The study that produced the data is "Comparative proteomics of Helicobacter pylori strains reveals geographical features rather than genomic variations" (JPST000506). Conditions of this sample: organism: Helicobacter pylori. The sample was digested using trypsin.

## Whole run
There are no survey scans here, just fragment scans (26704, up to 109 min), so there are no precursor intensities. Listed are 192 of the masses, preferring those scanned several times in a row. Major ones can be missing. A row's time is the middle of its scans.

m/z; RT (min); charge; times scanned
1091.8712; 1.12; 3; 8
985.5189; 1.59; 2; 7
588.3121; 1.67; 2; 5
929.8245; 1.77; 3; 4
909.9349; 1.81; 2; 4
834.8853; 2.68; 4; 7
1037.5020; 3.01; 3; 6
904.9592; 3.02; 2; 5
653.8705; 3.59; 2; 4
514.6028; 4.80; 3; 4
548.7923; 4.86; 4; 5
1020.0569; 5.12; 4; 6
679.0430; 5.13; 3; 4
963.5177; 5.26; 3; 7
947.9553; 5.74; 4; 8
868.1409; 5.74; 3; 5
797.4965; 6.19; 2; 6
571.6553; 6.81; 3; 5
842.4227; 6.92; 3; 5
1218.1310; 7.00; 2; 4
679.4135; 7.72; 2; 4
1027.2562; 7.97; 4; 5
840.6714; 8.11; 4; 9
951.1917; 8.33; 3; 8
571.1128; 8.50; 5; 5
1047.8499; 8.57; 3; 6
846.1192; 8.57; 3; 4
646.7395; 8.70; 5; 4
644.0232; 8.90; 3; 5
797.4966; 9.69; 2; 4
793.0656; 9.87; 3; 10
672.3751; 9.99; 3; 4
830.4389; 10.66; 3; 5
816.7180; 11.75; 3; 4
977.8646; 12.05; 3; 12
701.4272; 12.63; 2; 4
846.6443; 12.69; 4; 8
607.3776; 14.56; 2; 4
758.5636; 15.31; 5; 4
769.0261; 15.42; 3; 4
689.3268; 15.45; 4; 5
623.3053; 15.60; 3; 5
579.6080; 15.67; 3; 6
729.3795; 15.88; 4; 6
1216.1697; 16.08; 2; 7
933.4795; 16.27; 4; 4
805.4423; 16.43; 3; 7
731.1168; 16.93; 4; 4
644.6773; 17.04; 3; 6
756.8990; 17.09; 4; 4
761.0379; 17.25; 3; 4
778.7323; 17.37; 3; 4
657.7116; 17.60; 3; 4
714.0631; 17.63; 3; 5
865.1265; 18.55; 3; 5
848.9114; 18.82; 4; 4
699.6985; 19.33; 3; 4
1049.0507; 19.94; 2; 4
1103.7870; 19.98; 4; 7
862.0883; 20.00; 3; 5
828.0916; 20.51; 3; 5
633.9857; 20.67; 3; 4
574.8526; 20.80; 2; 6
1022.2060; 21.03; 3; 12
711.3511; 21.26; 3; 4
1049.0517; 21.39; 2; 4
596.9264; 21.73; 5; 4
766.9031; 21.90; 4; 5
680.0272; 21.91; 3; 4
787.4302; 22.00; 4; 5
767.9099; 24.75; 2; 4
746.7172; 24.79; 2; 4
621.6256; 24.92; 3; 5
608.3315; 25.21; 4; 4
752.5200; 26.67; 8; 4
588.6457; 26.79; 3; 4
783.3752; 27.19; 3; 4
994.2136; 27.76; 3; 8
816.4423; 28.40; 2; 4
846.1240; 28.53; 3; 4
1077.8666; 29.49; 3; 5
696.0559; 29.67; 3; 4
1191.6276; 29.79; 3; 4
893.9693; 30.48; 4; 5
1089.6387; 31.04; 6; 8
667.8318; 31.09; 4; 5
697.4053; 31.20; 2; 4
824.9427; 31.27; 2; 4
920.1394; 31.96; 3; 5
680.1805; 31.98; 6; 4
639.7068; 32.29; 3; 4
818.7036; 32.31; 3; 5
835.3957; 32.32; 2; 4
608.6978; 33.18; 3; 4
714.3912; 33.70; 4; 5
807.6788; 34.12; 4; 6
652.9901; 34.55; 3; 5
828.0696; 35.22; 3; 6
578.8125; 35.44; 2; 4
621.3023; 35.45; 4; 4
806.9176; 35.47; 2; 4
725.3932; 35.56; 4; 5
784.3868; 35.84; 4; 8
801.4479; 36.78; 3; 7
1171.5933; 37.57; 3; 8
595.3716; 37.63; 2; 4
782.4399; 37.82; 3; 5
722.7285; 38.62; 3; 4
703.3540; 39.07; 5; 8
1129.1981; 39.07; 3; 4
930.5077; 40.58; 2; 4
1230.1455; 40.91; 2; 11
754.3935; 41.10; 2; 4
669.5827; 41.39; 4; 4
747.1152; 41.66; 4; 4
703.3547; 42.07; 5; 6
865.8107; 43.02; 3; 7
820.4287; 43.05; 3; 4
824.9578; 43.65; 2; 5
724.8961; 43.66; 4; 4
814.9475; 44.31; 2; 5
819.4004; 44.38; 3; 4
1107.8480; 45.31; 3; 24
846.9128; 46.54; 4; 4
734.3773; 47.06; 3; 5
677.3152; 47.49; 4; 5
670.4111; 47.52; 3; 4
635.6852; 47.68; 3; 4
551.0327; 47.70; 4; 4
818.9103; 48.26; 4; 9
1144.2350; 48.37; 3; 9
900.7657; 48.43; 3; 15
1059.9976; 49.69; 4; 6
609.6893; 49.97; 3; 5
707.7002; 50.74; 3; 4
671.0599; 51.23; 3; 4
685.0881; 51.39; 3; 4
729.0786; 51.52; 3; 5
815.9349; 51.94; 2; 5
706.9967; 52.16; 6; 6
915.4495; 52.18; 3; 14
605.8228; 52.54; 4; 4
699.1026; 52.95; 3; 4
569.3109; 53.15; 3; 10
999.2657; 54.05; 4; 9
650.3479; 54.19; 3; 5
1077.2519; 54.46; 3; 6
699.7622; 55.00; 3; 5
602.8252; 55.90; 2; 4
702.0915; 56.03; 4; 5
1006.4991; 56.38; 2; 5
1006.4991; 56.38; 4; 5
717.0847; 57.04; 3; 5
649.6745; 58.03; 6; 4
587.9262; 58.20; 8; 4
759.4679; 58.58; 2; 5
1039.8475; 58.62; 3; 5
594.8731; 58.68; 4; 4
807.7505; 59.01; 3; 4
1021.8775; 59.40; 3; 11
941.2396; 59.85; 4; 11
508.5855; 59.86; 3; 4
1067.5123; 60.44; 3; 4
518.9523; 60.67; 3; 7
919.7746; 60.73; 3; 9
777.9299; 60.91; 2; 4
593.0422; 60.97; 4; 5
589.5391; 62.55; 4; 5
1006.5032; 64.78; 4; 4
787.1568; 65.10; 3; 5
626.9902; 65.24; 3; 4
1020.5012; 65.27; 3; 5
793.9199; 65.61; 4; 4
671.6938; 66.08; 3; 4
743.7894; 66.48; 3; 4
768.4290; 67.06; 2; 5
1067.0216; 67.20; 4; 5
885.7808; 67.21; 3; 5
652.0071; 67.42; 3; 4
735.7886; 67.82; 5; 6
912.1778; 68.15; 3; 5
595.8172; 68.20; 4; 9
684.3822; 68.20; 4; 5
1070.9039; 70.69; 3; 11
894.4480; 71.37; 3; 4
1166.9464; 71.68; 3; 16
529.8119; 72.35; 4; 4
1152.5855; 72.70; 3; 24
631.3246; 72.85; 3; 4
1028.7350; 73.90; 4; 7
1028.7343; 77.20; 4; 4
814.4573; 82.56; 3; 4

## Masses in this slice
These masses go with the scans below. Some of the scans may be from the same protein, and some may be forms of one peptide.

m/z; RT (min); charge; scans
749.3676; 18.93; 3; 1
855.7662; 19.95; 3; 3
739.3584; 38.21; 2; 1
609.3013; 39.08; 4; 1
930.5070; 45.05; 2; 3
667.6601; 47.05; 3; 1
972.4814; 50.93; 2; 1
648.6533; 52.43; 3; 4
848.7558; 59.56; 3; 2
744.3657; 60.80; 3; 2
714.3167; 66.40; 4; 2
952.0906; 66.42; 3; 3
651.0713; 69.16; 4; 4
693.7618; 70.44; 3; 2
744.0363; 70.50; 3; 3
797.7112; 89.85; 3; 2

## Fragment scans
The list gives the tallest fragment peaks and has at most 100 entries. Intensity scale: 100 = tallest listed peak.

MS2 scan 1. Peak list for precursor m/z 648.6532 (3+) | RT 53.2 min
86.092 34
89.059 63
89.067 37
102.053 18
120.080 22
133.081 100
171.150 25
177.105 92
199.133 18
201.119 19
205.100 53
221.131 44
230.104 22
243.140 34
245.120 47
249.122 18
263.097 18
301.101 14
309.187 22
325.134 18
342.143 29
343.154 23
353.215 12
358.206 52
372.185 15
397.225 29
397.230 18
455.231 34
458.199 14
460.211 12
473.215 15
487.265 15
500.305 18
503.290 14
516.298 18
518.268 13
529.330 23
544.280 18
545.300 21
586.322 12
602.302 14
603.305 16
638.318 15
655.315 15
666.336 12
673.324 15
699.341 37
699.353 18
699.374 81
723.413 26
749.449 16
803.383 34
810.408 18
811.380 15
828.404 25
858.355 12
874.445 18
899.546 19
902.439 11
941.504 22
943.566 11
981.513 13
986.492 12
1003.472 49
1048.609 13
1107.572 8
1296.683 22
Fragment assignments:
- 102.053: immonium E
- 120.080: immonium F
- 171.150: a_2
- 455.231: y_3
- 602.302: y_4
- 699.353: y_5
- 803.383: b_7
- 810.408: y_6-18
- 828.404: y_6
- 874.445: b_8
- 941.504: y_7
- 1003.472: b_9
Best candidate: VVFDLNDAEIEPFLWH 90%

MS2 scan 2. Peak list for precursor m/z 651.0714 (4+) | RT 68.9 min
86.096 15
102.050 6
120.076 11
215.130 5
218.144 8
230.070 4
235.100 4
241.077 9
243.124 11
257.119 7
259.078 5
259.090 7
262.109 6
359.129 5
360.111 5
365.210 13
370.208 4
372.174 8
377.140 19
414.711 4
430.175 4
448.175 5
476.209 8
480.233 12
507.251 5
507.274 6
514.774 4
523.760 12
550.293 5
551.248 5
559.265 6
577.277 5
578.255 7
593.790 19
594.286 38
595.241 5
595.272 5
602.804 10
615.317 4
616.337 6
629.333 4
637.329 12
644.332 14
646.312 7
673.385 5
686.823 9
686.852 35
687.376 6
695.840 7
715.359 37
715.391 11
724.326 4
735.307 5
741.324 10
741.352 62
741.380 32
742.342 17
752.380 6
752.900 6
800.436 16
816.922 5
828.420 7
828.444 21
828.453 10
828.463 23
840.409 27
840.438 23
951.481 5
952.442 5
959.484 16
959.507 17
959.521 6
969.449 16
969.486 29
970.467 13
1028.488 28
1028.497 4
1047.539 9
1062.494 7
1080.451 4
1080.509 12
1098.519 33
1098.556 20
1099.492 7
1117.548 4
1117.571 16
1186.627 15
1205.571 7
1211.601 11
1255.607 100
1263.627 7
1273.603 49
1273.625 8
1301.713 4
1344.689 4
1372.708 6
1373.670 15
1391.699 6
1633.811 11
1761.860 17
Fragment assignments:
- 86.096: immonium L/I
- 259.090: EE internal
- 370.208: b_3
- 372.174: IEE internal
- 476.209: VFND internal
- 507.274: b_4
- 523.760: b_9^2+
- 593.790: b_11-18^2+
- 594.286: y_5
- 602.804: b_11^2+
- 644.332: b_5
- 646.312: b_12^2+
- 686.852: b_13-18^2+
- 695.840: b_13^2+
- 715.359: b_6
- 724.326: y_6-17
- 741.352: y_6
- 752.380: b_14^2+
- 816.922: b_15^2+
- 828.444: b_7
- 840.438: y_7
- 952.442: y_8-17
- 959.484: b_8
- 969.486: y_8
- 970.467: y_18-18^2+
- 1028.497: b_9-18
- 1080.509: y_9-18
- 1098.519: y_9
- 1117.548: b_10
- 1211.601: y_10
- 1273.603: b_12-18
- 1373.670: b_13-17
- 1761.860: b_16
Best candidate: [Carbamidomethyl]-AQLHHAIMSASSVIEEVFNDFAK 70%

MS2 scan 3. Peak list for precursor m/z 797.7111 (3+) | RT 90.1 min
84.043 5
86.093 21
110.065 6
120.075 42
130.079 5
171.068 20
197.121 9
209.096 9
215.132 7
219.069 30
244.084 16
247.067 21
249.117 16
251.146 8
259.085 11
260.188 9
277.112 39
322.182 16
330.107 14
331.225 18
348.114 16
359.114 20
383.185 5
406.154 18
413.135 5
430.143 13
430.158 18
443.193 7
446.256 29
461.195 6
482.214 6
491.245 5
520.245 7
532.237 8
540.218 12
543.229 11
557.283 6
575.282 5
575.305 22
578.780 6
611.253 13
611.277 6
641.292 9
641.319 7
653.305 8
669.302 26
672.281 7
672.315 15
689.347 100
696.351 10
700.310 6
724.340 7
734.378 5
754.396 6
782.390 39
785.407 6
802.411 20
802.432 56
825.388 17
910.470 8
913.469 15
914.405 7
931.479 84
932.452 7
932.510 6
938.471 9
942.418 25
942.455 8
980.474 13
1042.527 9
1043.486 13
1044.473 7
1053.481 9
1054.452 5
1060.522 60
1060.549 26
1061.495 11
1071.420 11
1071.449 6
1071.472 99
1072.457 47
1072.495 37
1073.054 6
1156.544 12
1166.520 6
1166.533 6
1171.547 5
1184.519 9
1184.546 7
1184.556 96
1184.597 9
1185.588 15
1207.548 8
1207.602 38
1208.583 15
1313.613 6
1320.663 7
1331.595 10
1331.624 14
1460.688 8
Fragment assignments:
- 330.107: b_3-18
- 430.158: NEDA internal
- 443.193: b_4-18
- 446.256: y_4
- 532.237: b_5
- 557.283: y_5-18
- 575.305: y_5
- 669.302: b_6
- 672.315: y_6-17
- 689.347: y_6
- 754.396: a_7
- 782.390: b_7
- 785.407: y_7-17
- 802.432: y_7
- 913.469: y_8-18
- 931.479: y_8
- 942.418: b_8
- 1043.486: y_9-17
- 1060.522: y_9
- 1071.449: b_9
- 1156.544: a_10
- 1166.533: b_10-18
- 1184.546: b_10
- 1207.602: y_10
- 1313.613: b_11-18
- 1320.663: y_11
- 1331.624: b_11
Best candidate: DMTIAHLC[Carbamidomethyl]EIFEEINEDALK 99%

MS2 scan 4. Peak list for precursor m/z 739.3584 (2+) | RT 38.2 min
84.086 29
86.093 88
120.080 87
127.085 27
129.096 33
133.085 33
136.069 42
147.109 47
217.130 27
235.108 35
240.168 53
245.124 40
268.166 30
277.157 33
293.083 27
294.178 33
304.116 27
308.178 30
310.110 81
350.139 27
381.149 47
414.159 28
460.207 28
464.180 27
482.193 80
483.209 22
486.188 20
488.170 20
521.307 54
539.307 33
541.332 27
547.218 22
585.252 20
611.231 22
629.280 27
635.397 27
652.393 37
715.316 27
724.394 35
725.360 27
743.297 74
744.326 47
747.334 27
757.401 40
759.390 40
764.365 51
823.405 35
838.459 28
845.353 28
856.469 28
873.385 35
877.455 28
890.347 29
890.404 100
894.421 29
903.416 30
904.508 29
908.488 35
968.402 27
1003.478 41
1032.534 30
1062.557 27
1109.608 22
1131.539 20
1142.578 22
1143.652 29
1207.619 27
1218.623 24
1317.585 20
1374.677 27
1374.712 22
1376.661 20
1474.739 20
Fragment assignments: none made
Best candidate: unknown

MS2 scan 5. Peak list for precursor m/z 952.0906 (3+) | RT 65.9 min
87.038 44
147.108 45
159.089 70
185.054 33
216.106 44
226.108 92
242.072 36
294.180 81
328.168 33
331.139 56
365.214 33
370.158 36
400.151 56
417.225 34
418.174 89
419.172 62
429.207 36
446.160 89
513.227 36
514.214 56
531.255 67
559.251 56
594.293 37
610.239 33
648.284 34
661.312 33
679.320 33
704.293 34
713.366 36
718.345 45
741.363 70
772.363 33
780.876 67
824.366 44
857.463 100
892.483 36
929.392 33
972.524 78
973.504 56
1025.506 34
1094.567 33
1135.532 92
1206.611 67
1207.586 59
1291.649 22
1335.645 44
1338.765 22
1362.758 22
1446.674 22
Fragment assignments:
- 159.089: immonium W
- 185.054: b_2-18
- 242.072: b_3-18
- 294.180: y_2
- 331.139: SGW internal
- 365.214: y_3
- 418.174: a_4
- 446.160: b_4
- 531.255: a_5
- 559.251: b_5
- 741.363: b_7-18
- 772.363: y_13-17^2+
- 780.876: y_13^2+
- 857.463: y_7
- 1135.532: y_9
- 1335.645: y_11
- 1446.674: y_12-17
Best candidate: DSGWISLC[Carbamidomethyl]TC[Carbamidomethyl]NPQEAYDFTLMAFK 90%

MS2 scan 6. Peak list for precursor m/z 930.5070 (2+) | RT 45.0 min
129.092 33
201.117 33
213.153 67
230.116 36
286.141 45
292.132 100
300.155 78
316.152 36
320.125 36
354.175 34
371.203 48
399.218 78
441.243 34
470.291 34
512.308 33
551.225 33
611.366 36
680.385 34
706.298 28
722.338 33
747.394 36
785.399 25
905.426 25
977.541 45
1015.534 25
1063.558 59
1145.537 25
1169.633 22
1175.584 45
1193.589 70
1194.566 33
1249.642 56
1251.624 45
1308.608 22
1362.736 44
Fragment assignments:
- 300.155: b_3
- 399.218: b_4
- 441.243: y_3
- 1063.558: y_10
- 1362.736: y_13
Best candidate: [Acetyl]-GTVVVGELPAGGPRSFFK 90%

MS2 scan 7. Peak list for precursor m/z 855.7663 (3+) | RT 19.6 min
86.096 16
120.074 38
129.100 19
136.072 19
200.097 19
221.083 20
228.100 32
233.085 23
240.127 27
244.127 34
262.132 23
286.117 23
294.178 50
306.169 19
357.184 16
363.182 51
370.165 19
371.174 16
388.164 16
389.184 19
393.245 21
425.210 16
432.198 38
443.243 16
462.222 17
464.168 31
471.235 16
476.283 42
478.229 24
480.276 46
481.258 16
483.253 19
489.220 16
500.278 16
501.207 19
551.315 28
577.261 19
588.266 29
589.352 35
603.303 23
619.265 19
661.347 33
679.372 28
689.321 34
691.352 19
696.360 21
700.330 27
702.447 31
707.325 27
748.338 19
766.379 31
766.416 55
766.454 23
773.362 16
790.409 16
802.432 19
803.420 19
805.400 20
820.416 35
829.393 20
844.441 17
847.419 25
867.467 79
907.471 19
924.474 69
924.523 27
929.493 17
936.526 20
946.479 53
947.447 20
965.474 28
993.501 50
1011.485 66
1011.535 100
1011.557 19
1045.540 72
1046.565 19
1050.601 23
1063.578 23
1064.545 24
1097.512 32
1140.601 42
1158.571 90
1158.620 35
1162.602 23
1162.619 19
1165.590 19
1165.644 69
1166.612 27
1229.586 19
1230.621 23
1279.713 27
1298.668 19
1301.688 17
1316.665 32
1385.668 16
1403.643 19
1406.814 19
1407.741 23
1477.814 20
Fragment assignments:
- 86.096: immonium L/I
- 129.100: y_1-18
- 136.072: immonium Y
- 244.127: GVS internal
- 294.178: y_2
- 389.184: b_4-18
- 393.245: y_3
- 478.229: b_5
- 480.276: y_4
- 551.315: y_5
- 588.266: b_6-18
- 679.372: y_6
- 689.321: b_7-18
- 707.325: b_7
- 766.416: y_7
- 820.416: b_8
- 867.467: y_8
- 924.474: y_9
- 946.479: b_10-18
- 947.447: b_10-17
- 993.501: y_10-18
- 1011.485: y_10
- 1045.540: b_11-18
- 1158.571: y_11
- 1162.602: b_12
- 1229.586: y_12
- 1316.665: y_13
- 1385.668: y_14-18
- 1403.643: y_14
Best candidate: YGVSAQTIGSVVSSAFSGTSQASVFK 99%

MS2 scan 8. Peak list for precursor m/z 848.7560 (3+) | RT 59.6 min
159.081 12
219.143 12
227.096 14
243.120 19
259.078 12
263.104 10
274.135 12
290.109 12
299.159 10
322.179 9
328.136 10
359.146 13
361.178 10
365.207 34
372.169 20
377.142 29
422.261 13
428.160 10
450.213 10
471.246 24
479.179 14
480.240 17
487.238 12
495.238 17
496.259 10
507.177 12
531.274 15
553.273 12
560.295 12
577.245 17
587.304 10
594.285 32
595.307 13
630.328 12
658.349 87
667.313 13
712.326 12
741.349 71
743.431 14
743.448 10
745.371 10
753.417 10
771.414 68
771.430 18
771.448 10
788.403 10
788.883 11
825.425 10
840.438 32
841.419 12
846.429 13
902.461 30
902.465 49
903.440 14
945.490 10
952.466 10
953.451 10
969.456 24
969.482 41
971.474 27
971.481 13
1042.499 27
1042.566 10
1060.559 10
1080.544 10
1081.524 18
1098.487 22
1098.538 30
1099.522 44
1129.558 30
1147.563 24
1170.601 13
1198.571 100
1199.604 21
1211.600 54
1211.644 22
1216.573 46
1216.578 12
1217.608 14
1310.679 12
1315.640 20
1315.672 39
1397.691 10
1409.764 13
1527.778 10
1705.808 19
Fragment assignments:
- 377.142: FND internal
- 471.246: VIEE internal
- 480.240: y_4
- 587.304: b_5
- 594.285: y_5
- 658.349: b_6
- 741.349: y_6
- 743.431: a_7
- 753.417: b_7-18
- 771.430: b_7
- 788.403: b_15^2+
- 840.438: y_7
- 902.461: b_17^2+
- 902.465: b_8
- 969.456: y_8
- 971.481: b_9-18
- 1081.524: b_20-18^2+
- 1129.558: b_11-18
- 1147.563: b_11
- 1211.600: y_10
- 1216.578: b_12-18
- 1310.679: y_11
- 1315.672: b_13-18
- 1397.691: y_12
Best candidate: AQLHHAIMSASSVIEEVFNDFAK 99%

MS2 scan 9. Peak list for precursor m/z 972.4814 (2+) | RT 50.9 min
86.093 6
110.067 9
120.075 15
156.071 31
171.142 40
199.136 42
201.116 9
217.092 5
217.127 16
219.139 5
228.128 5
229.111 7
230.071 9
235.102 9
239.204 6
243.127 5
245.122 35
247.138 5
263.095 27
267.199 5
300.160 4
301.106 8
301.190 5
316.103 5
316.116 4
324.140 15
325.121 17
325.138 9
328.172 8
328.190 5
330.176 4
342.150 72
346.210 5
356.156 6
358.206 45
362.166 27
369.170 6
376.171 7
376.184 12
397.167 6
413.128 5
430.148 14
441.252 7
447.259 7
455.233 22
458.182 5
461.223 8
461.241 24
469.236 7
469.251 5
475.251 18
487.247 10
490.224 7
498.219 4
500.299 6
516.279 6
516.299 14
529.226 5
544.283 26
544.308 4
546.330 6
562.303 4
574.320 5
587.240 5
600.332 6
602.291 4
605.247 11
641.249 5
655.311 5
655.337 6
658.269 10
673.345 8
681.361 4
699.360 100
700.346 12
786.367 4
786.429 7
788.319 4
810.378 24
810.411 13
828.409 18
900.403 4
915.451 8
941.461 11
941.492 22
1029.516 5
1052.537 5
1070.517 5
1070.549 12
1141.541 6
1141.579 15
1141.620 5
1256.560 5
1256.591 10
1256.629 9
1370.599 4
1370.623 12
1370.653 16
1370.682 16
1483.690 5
Same neutral mass as scan 1, in a different charge state, but 2 min earlier. Recurring here: that scan's y_3, y_5, y_6 and y_7.
Fragment assignments:
- 342.150: y_2
- 346.210: b_3
- 362.166: VFD internal
- 376.184: FDL internal
- 455.233: y_3
- 461.241: b_4
- 475.251: VFDL internal
- 490.224: FDLN internal
- 546.330: a_5
- 574.320: b_5
- 699.360: y_5
- 786.367: b_7-17
- 810.378: y_6-18
- 828.409: y_6
- 941.492: y_7
- 1052.537: y_8-18
- 1070.517: y_8
- 1141.579: y_9
- 1256.591: y_10
- 1370.623: y_11
Best candidate: VVFDLNDAEIEPFLWH 99%

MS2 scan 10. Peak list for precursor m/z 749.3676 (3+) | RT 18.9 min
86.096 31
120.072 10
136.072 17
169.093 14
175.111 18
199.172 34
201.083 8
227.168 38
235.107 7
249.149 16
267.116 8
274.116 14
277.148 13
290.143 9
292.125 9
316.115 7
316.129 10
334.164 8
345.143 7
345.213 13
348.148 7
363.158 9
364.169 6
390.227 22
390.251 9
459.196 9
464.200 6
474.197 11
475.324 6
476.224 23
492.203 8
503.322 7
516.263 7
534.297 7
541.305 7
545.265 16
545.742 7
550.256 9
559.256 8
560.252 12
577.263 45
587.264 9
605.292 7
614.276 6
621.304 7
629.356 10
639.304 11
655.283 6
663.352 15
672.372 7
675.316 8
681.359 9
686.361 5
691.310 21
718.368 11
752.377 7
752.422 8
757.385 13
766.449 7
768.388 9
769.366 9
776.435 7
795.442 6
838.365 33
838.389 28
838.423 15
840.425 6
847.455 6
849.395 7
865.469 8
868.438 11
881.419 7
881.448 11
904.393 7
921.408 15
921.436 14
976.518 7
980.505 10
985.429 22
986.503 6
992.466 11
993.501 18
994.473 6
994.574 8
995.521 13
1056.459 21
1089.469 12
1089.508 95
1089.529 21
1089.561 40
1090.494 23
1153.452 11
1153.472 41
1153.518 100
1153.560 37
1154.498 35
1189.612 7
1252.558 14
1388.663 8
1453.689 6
Fragment assignments:
- 86.096: immonium L/I
- 290.143: y_2
- 316.129: PAM[Oxidation] internal
- 459.196: y_3-17
- 475.324: a_4
- 476.224: y_3
- 503.322: b_4
- 559.256: y_4-18
- 560.252: y_4-17
- 577.263: y_4
- 629.356: b_6-18
- 691.310: y_5
- 776.435: b_7-18
- 838.389: y_6
- 847.455: b_8-18
- 865.469: b_8
- 976.518: b_9-18
- 985.429: y_7
- 1056.459: y_8
- 1089.508: y_9-64
- 1153.518: y_9
- 1252.558: y_10
- 1388.663: y_12-64
Best candidate: IIYLGSFAEVPAM[Oxidation]FNTWDR 99%

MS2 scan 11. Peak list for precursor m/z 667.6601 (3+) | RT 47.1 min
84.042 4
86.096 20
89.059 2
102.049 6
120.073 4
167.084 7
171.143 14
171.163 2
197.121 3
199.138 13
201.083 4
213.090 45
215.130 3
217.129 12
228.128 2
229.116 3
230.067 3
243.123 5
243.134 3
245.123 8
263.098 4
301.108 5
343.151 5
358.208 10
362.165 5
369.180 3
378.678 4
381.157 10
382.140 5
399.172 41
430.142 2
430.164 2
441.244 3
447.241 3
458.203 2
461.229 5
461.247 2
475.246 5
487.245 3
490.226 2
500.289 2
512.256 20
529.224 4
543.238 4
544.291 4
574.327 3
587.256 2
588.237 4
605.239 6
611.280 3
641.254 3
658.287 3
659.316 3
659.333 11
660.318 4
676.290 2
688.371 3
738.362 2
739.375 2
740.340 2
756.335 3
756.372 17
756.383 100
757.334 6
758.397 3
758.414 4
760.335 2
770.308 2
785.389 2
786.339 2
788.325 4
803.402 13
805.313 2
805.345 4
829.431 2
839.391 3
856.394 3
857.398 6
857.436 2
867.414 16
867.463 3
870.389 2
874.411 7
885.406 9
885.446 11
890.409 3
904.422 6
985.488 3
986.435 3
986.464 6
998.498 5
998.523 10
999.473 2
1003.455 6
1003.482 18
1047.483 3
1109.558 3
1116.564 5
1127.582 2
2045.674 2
Compared with scan 9, this peptide measures about 57.01 Da heavier. Shared peaks include scan 9's b_4 and b_5. Moved by the same mass: that scan's y_3 to 512.256, y_5 to 756.383, y_7 to 998.498.
Fragment assignments:
- 86.096: immonium L/I
- 399.172: y_2
- 447.241: FLW internal
- 461.247: b_4
- 512.256: y_3
- 544.291: PFLW internal
- 574.327: b_5
- 659.333: y_4
- 688.371: b_6
- 756.383: y_5
- 785.389: b_7-18
- 803.402: b_7
- 857.398: b_8-17
- 867.414: y_6-18
- 885.446: y_6
- 986.435: b_9-17
- 998.498: y_7
- 1003.482: b_9
- 1109.558: y_8-18
- 1116.564: b_10
Best candidate: VVFDLNDAEIEPFLWH[Carbamidomethyl] 75%

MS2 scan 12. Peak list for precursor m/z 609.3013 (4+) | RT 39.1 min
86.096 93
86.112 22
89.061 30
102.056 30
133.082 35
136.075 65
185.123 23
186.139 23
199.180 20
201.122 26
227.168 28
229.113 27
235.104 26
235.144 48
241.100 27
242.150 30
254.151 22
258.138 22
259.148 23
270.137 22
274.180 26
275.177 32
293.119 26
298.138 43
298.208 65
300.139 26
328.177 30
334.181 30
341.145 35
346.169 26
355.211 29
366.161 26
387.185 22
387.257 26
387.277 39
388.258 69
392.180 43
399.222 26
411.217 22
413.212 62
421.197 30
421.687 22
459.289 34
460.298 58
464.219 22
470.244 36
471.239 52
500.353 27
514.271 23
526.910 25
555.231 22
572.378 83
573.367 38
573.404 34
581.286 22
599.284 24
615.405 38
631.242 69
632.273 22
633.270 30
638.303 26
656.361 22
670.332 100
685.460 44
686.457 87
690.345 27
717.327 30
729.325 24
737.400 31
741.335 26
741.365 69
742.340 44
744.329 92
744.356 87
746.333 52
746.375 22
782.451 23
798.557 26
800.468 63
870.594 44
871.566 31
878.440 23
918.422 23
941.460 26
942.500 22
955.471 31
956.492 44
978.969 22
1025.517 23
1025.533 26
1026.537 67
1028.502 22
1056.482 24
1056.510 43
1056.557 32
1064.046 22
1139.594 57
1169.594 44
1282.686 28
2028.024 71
Fragment assignments:
- 86.096: immonium L/I
- 102.056: immonium E
- 136.075: immonium Y
- 235.144: a_2
- 392.180: b_3
- 470.244: y_4
- 471.239: y_9^2+
- 581.286: y_5-18
- 599.284: y_5
- 670.332: y_6
- 741.365: y_7
- 918.422: b_7
- 1056.510: y_10
- 1169.594: y_11
- 1282.686: y_12
Best candidate: YVEYSLYYALIDSLAAEHSAR 99%
Looks chimeric with: SGSHFDLPIALLIALQK/3 at m/z 608.35, with y_3 388.258, y_4 459.289, y_5 572.378, b_6 631.242, y_6 685.460, b_7 744.329

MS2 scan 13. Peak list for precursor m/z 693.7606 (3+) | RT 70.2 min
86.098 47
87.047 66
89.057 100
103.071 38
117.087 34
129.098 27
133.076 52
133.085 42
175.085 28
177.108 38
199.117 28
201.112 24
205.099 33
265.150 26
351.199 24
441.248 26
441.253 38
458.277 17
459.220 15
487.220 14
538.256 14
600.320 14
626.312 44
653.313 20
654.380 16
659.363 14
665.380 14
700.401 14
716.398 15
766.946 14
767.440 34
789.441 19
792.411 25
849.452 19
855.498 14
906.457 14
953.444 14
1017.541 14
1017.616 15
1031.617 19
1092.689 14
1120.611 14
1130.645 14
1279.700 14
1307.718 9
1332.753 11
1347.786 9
Fragment assignments: none made
Best candidate: not identified

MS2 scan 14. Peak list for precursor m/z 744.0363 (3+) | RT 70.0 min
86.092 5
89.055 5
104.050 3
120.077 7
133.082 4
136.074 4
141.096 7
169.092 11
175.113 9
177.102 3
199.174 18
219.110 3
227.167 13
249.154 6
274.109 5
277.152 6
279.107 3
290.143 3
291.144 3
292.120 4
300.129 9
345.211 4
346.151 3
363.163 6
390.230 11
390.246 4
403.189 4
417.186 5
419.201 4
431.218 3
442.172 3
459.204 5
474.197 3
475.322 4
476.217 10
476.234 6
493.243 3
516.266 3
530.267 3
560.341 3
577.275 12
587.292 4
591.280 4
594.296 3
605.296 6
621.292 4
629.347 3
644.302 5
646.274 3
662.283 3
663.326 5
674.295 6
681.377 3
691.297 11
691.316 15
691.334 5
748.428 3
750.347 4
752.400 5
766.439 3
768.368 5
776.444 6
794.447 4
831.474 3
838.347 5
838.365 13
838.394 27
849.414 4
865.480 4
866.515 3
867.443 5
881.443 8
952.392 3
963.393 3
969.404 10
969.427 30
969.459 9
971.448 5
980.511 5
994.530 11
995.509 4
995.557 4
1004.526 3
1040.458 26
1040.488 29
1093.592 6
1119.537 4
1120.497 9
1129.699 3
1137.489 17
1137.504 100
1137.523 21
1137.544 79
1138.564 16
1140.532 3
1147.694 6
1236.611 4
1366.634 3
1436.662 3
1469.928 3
Relative to scan 10, the neutral mass is about 15.99 Da lighter. Recurring here: scan 10's b_8, y_2, y_3, y_4, y_5 and y_6. Shifted by that mass: scan 10's y_7 to 969.427, y_8 to 1040.458, y_9 to 1137.523.
Fragment assignments:
- 104.050: immonium M
- 136.074: immonium Y
- 290.143: y_2
- 390.246: b_3
- 459.204: y_3-17
- 476.217: y_3
- 560.341: b_5
- 577.275: y_4
- 674.295: y_5-17
- 691.316: y_5
- 776.444: b_7-18
- 794.447: b_7
- 838.394: y_6
- 865.480: b_8
- 952.392: y_7-17
- 969.427: y_7
- 994.530: b_9
- 1040.458: y_8
- 1093.592: b_10
- 1120.497: y_9-17
- 1137.523: y_9
- 1436.662: y_12
Best candidate: IIYLGSFAEVPAMFNTWDR 99%

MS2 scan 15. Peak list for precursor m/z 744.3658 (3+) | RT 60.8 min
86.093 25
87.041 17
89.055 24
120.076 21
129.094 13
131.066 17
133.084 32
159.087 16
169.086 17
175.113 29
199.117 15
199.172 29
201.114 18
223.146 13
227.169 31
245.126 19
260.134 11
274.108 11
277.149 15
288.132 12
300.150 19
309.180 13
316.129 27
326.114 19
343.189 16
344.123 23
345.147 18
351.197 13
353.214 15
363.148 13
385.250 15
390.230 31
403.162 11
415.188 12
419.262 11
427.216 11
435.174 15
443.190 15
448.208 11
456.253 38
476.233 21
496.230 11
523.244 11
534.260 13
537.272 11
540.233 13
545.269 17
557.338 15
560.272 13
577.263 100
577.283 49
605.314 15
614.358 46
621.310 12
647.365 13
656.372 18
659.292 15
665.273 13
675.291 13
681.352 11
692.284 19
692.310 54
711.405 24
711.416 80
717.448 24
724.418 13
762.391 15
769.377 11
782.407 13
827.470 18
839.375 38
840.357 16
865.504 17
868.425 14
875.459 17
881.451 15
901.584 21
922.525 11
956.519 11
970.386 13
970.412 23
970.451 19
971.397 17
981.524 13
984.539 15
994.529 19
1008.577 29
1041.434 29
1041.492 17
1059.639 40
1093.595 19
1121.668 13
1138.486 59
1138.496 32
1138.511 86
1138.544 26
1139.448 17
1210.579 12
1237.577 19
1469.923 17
Against scan 14, this peptide measures about 0.99 Da heavier. The peaks in common include scan 14's b_9, b_10 and y_4. Shifted by that mass: that scan's y_5 to 692.310, y_6 to 839.375, y_7 to 970.412, y_8 to 1041.434, y_9 to 1138.496.
Fragment assignments:
- 476.233: y_3
- 577.263: y_4
- 647.365: b_6
- 675.291: y_11-17^2+
- 692.310: y_5
- 839.375: y_6
- 970.412: y_7
- 994.529: b_9
- 1041.434: y_8
- 1093.595: b_10
- 1138.496: y_9
- 1237.577: y_10
Best candidate: IIYLGSFAEVPAMFN[Deamidated]TWDR 99%

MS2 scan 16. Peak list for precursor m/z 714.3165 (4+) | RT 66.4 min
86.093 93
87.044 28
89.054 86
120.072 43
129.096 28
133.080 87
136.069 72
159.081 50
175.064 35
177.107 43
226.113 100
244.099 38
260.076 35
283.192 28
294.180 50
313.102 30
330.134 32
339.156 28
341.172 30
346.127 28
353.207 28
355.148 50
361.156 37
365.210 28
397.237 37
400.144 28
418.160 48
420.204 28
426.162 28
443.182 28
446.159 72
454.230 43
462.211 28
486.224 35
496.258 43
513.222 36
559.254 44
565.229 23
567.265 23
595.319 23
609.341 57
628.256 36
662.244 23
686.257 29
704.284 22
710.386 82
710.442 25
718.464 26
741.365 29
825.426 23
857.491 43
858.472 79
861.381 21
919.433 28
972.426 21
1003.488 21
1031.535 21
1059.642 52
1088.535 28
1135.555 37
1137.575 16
The same neutral mass as scan 5, at another charge. Shared peaks include that scan's b_4, b_5, y_2 and y_9.
Fragment assignments:
- 294.180: y_2
- 446.159: b_4
- 496.258: y_4
- 559.254: b_5
- 609.341: y_5
- 710.386: y_6
- 741.365: b_7-18
- 1135.555: y_9
Best candidate: DSGWISLC[Carbamidomethyl]TC[Carbamidomethyl]NPQEAYDFTLMAFK 90%

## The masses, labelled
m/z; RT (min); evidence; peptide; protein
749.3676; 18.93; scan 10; IIYLGSFAEVPAM[Oxidation]FNTWDR; ABC transporter substrate-binding protein (A0A7K1NZV9)
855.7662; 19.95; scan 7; YGVSAQTIGSVVSSAFSGTSQASVFK; Acriflavin resistance protein (A0AB36KC38)
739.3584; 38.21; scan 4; not assigned; -
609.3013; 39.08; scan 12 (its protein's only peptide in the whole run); YVEYSLYYALIDSLAAEHSAR; atpG (rests on one peptide)
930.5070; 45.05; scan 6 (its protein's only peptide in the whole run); [Acetyl]-GTVVVGELPAGGPRSFFK; cagA (rests on one peptide)
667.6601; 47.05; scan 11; VVFDLNDAEIEPFLWH[Carbamidomethyl] (uncertain); a variant or close relative of ABC transporter substrate-binding protein (A0A7K1NZV9), if the peptide is right
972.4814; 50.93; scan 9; VVFDLNDAEIEPFLWH; a variant or close relative of ABC transporter substrate-binding protein (A0A7K1NZV9)
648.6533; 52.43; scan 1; VVFDLNDAEIEPFLWH; a variant or close relative of ABC transporter substrate-binding protein (A0A7K1NZV9)
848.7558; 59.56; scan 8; AQLHHAIMSASSVIEEVFNDFAK; 2-oxoacid:ferredoxin oxidoreductase subunit alpha (A0ABD7CCW7)
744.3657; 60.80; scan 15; IIYLGSFAEVPAMFN[Deamidated]TWDR; ABC transporter substrate-binding protein (A0A7K1NZV9)
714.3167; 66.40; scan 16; DSGWISLC[Carbamidomethyl]TC[Carbamidomethyl]NPQEAYDFTLMAFK; a variant or close relative of 2-oxoacid:ferredoxin oxidoreductase subunit alpha (A0ABD7CCW7)
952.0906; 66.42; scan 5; DSGWISLC[Carbamidomethyl]TC[Carbamidomethyl]NPQEAYDFTLMAFK; a variant or close relative of 2-oxoacid:ferredoxin oxidoreductase subunit alpha (A0ABD7CCW7)
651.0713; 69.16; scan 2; [Carbamidomethyl]-AQLHHAIMSASSVIEEVFNDFAK (uncertain); 2-oxoacid:ferredoxin oxidoreductase subunit alpha (A0ABD7CCW7), if the peptide is right
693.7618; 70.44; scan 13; not assigned; -
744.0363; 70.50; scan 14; IIYLGSFAEVPAMFNTWDR; ABC transporter substrate-binding protein (A0A7K1NZV9)
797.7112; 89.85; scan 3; DMTIAHLC[Carbamidomethyl]EIFEEINEDALK; 2-oxoacid:ferredoxin oxidoreductase subunit alpha (A0ABD7CCW7)

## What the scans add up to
- Scans 1, 9, 10, 14 and 15: 2 peptides of ABC transporter substrate-binding protein (F7218_02560, A0A7K1NZV9) or of its close relatives. Scan 11 may belong here too.
- Scans 3, 5, 8 and 16: 3 peptides of 2-oxoacid:ferredoxin oxidoreductase subunit alpha (HGK51_05280, A0ABD7CCW7) or of its close relatives. Scan 2 may belong here too.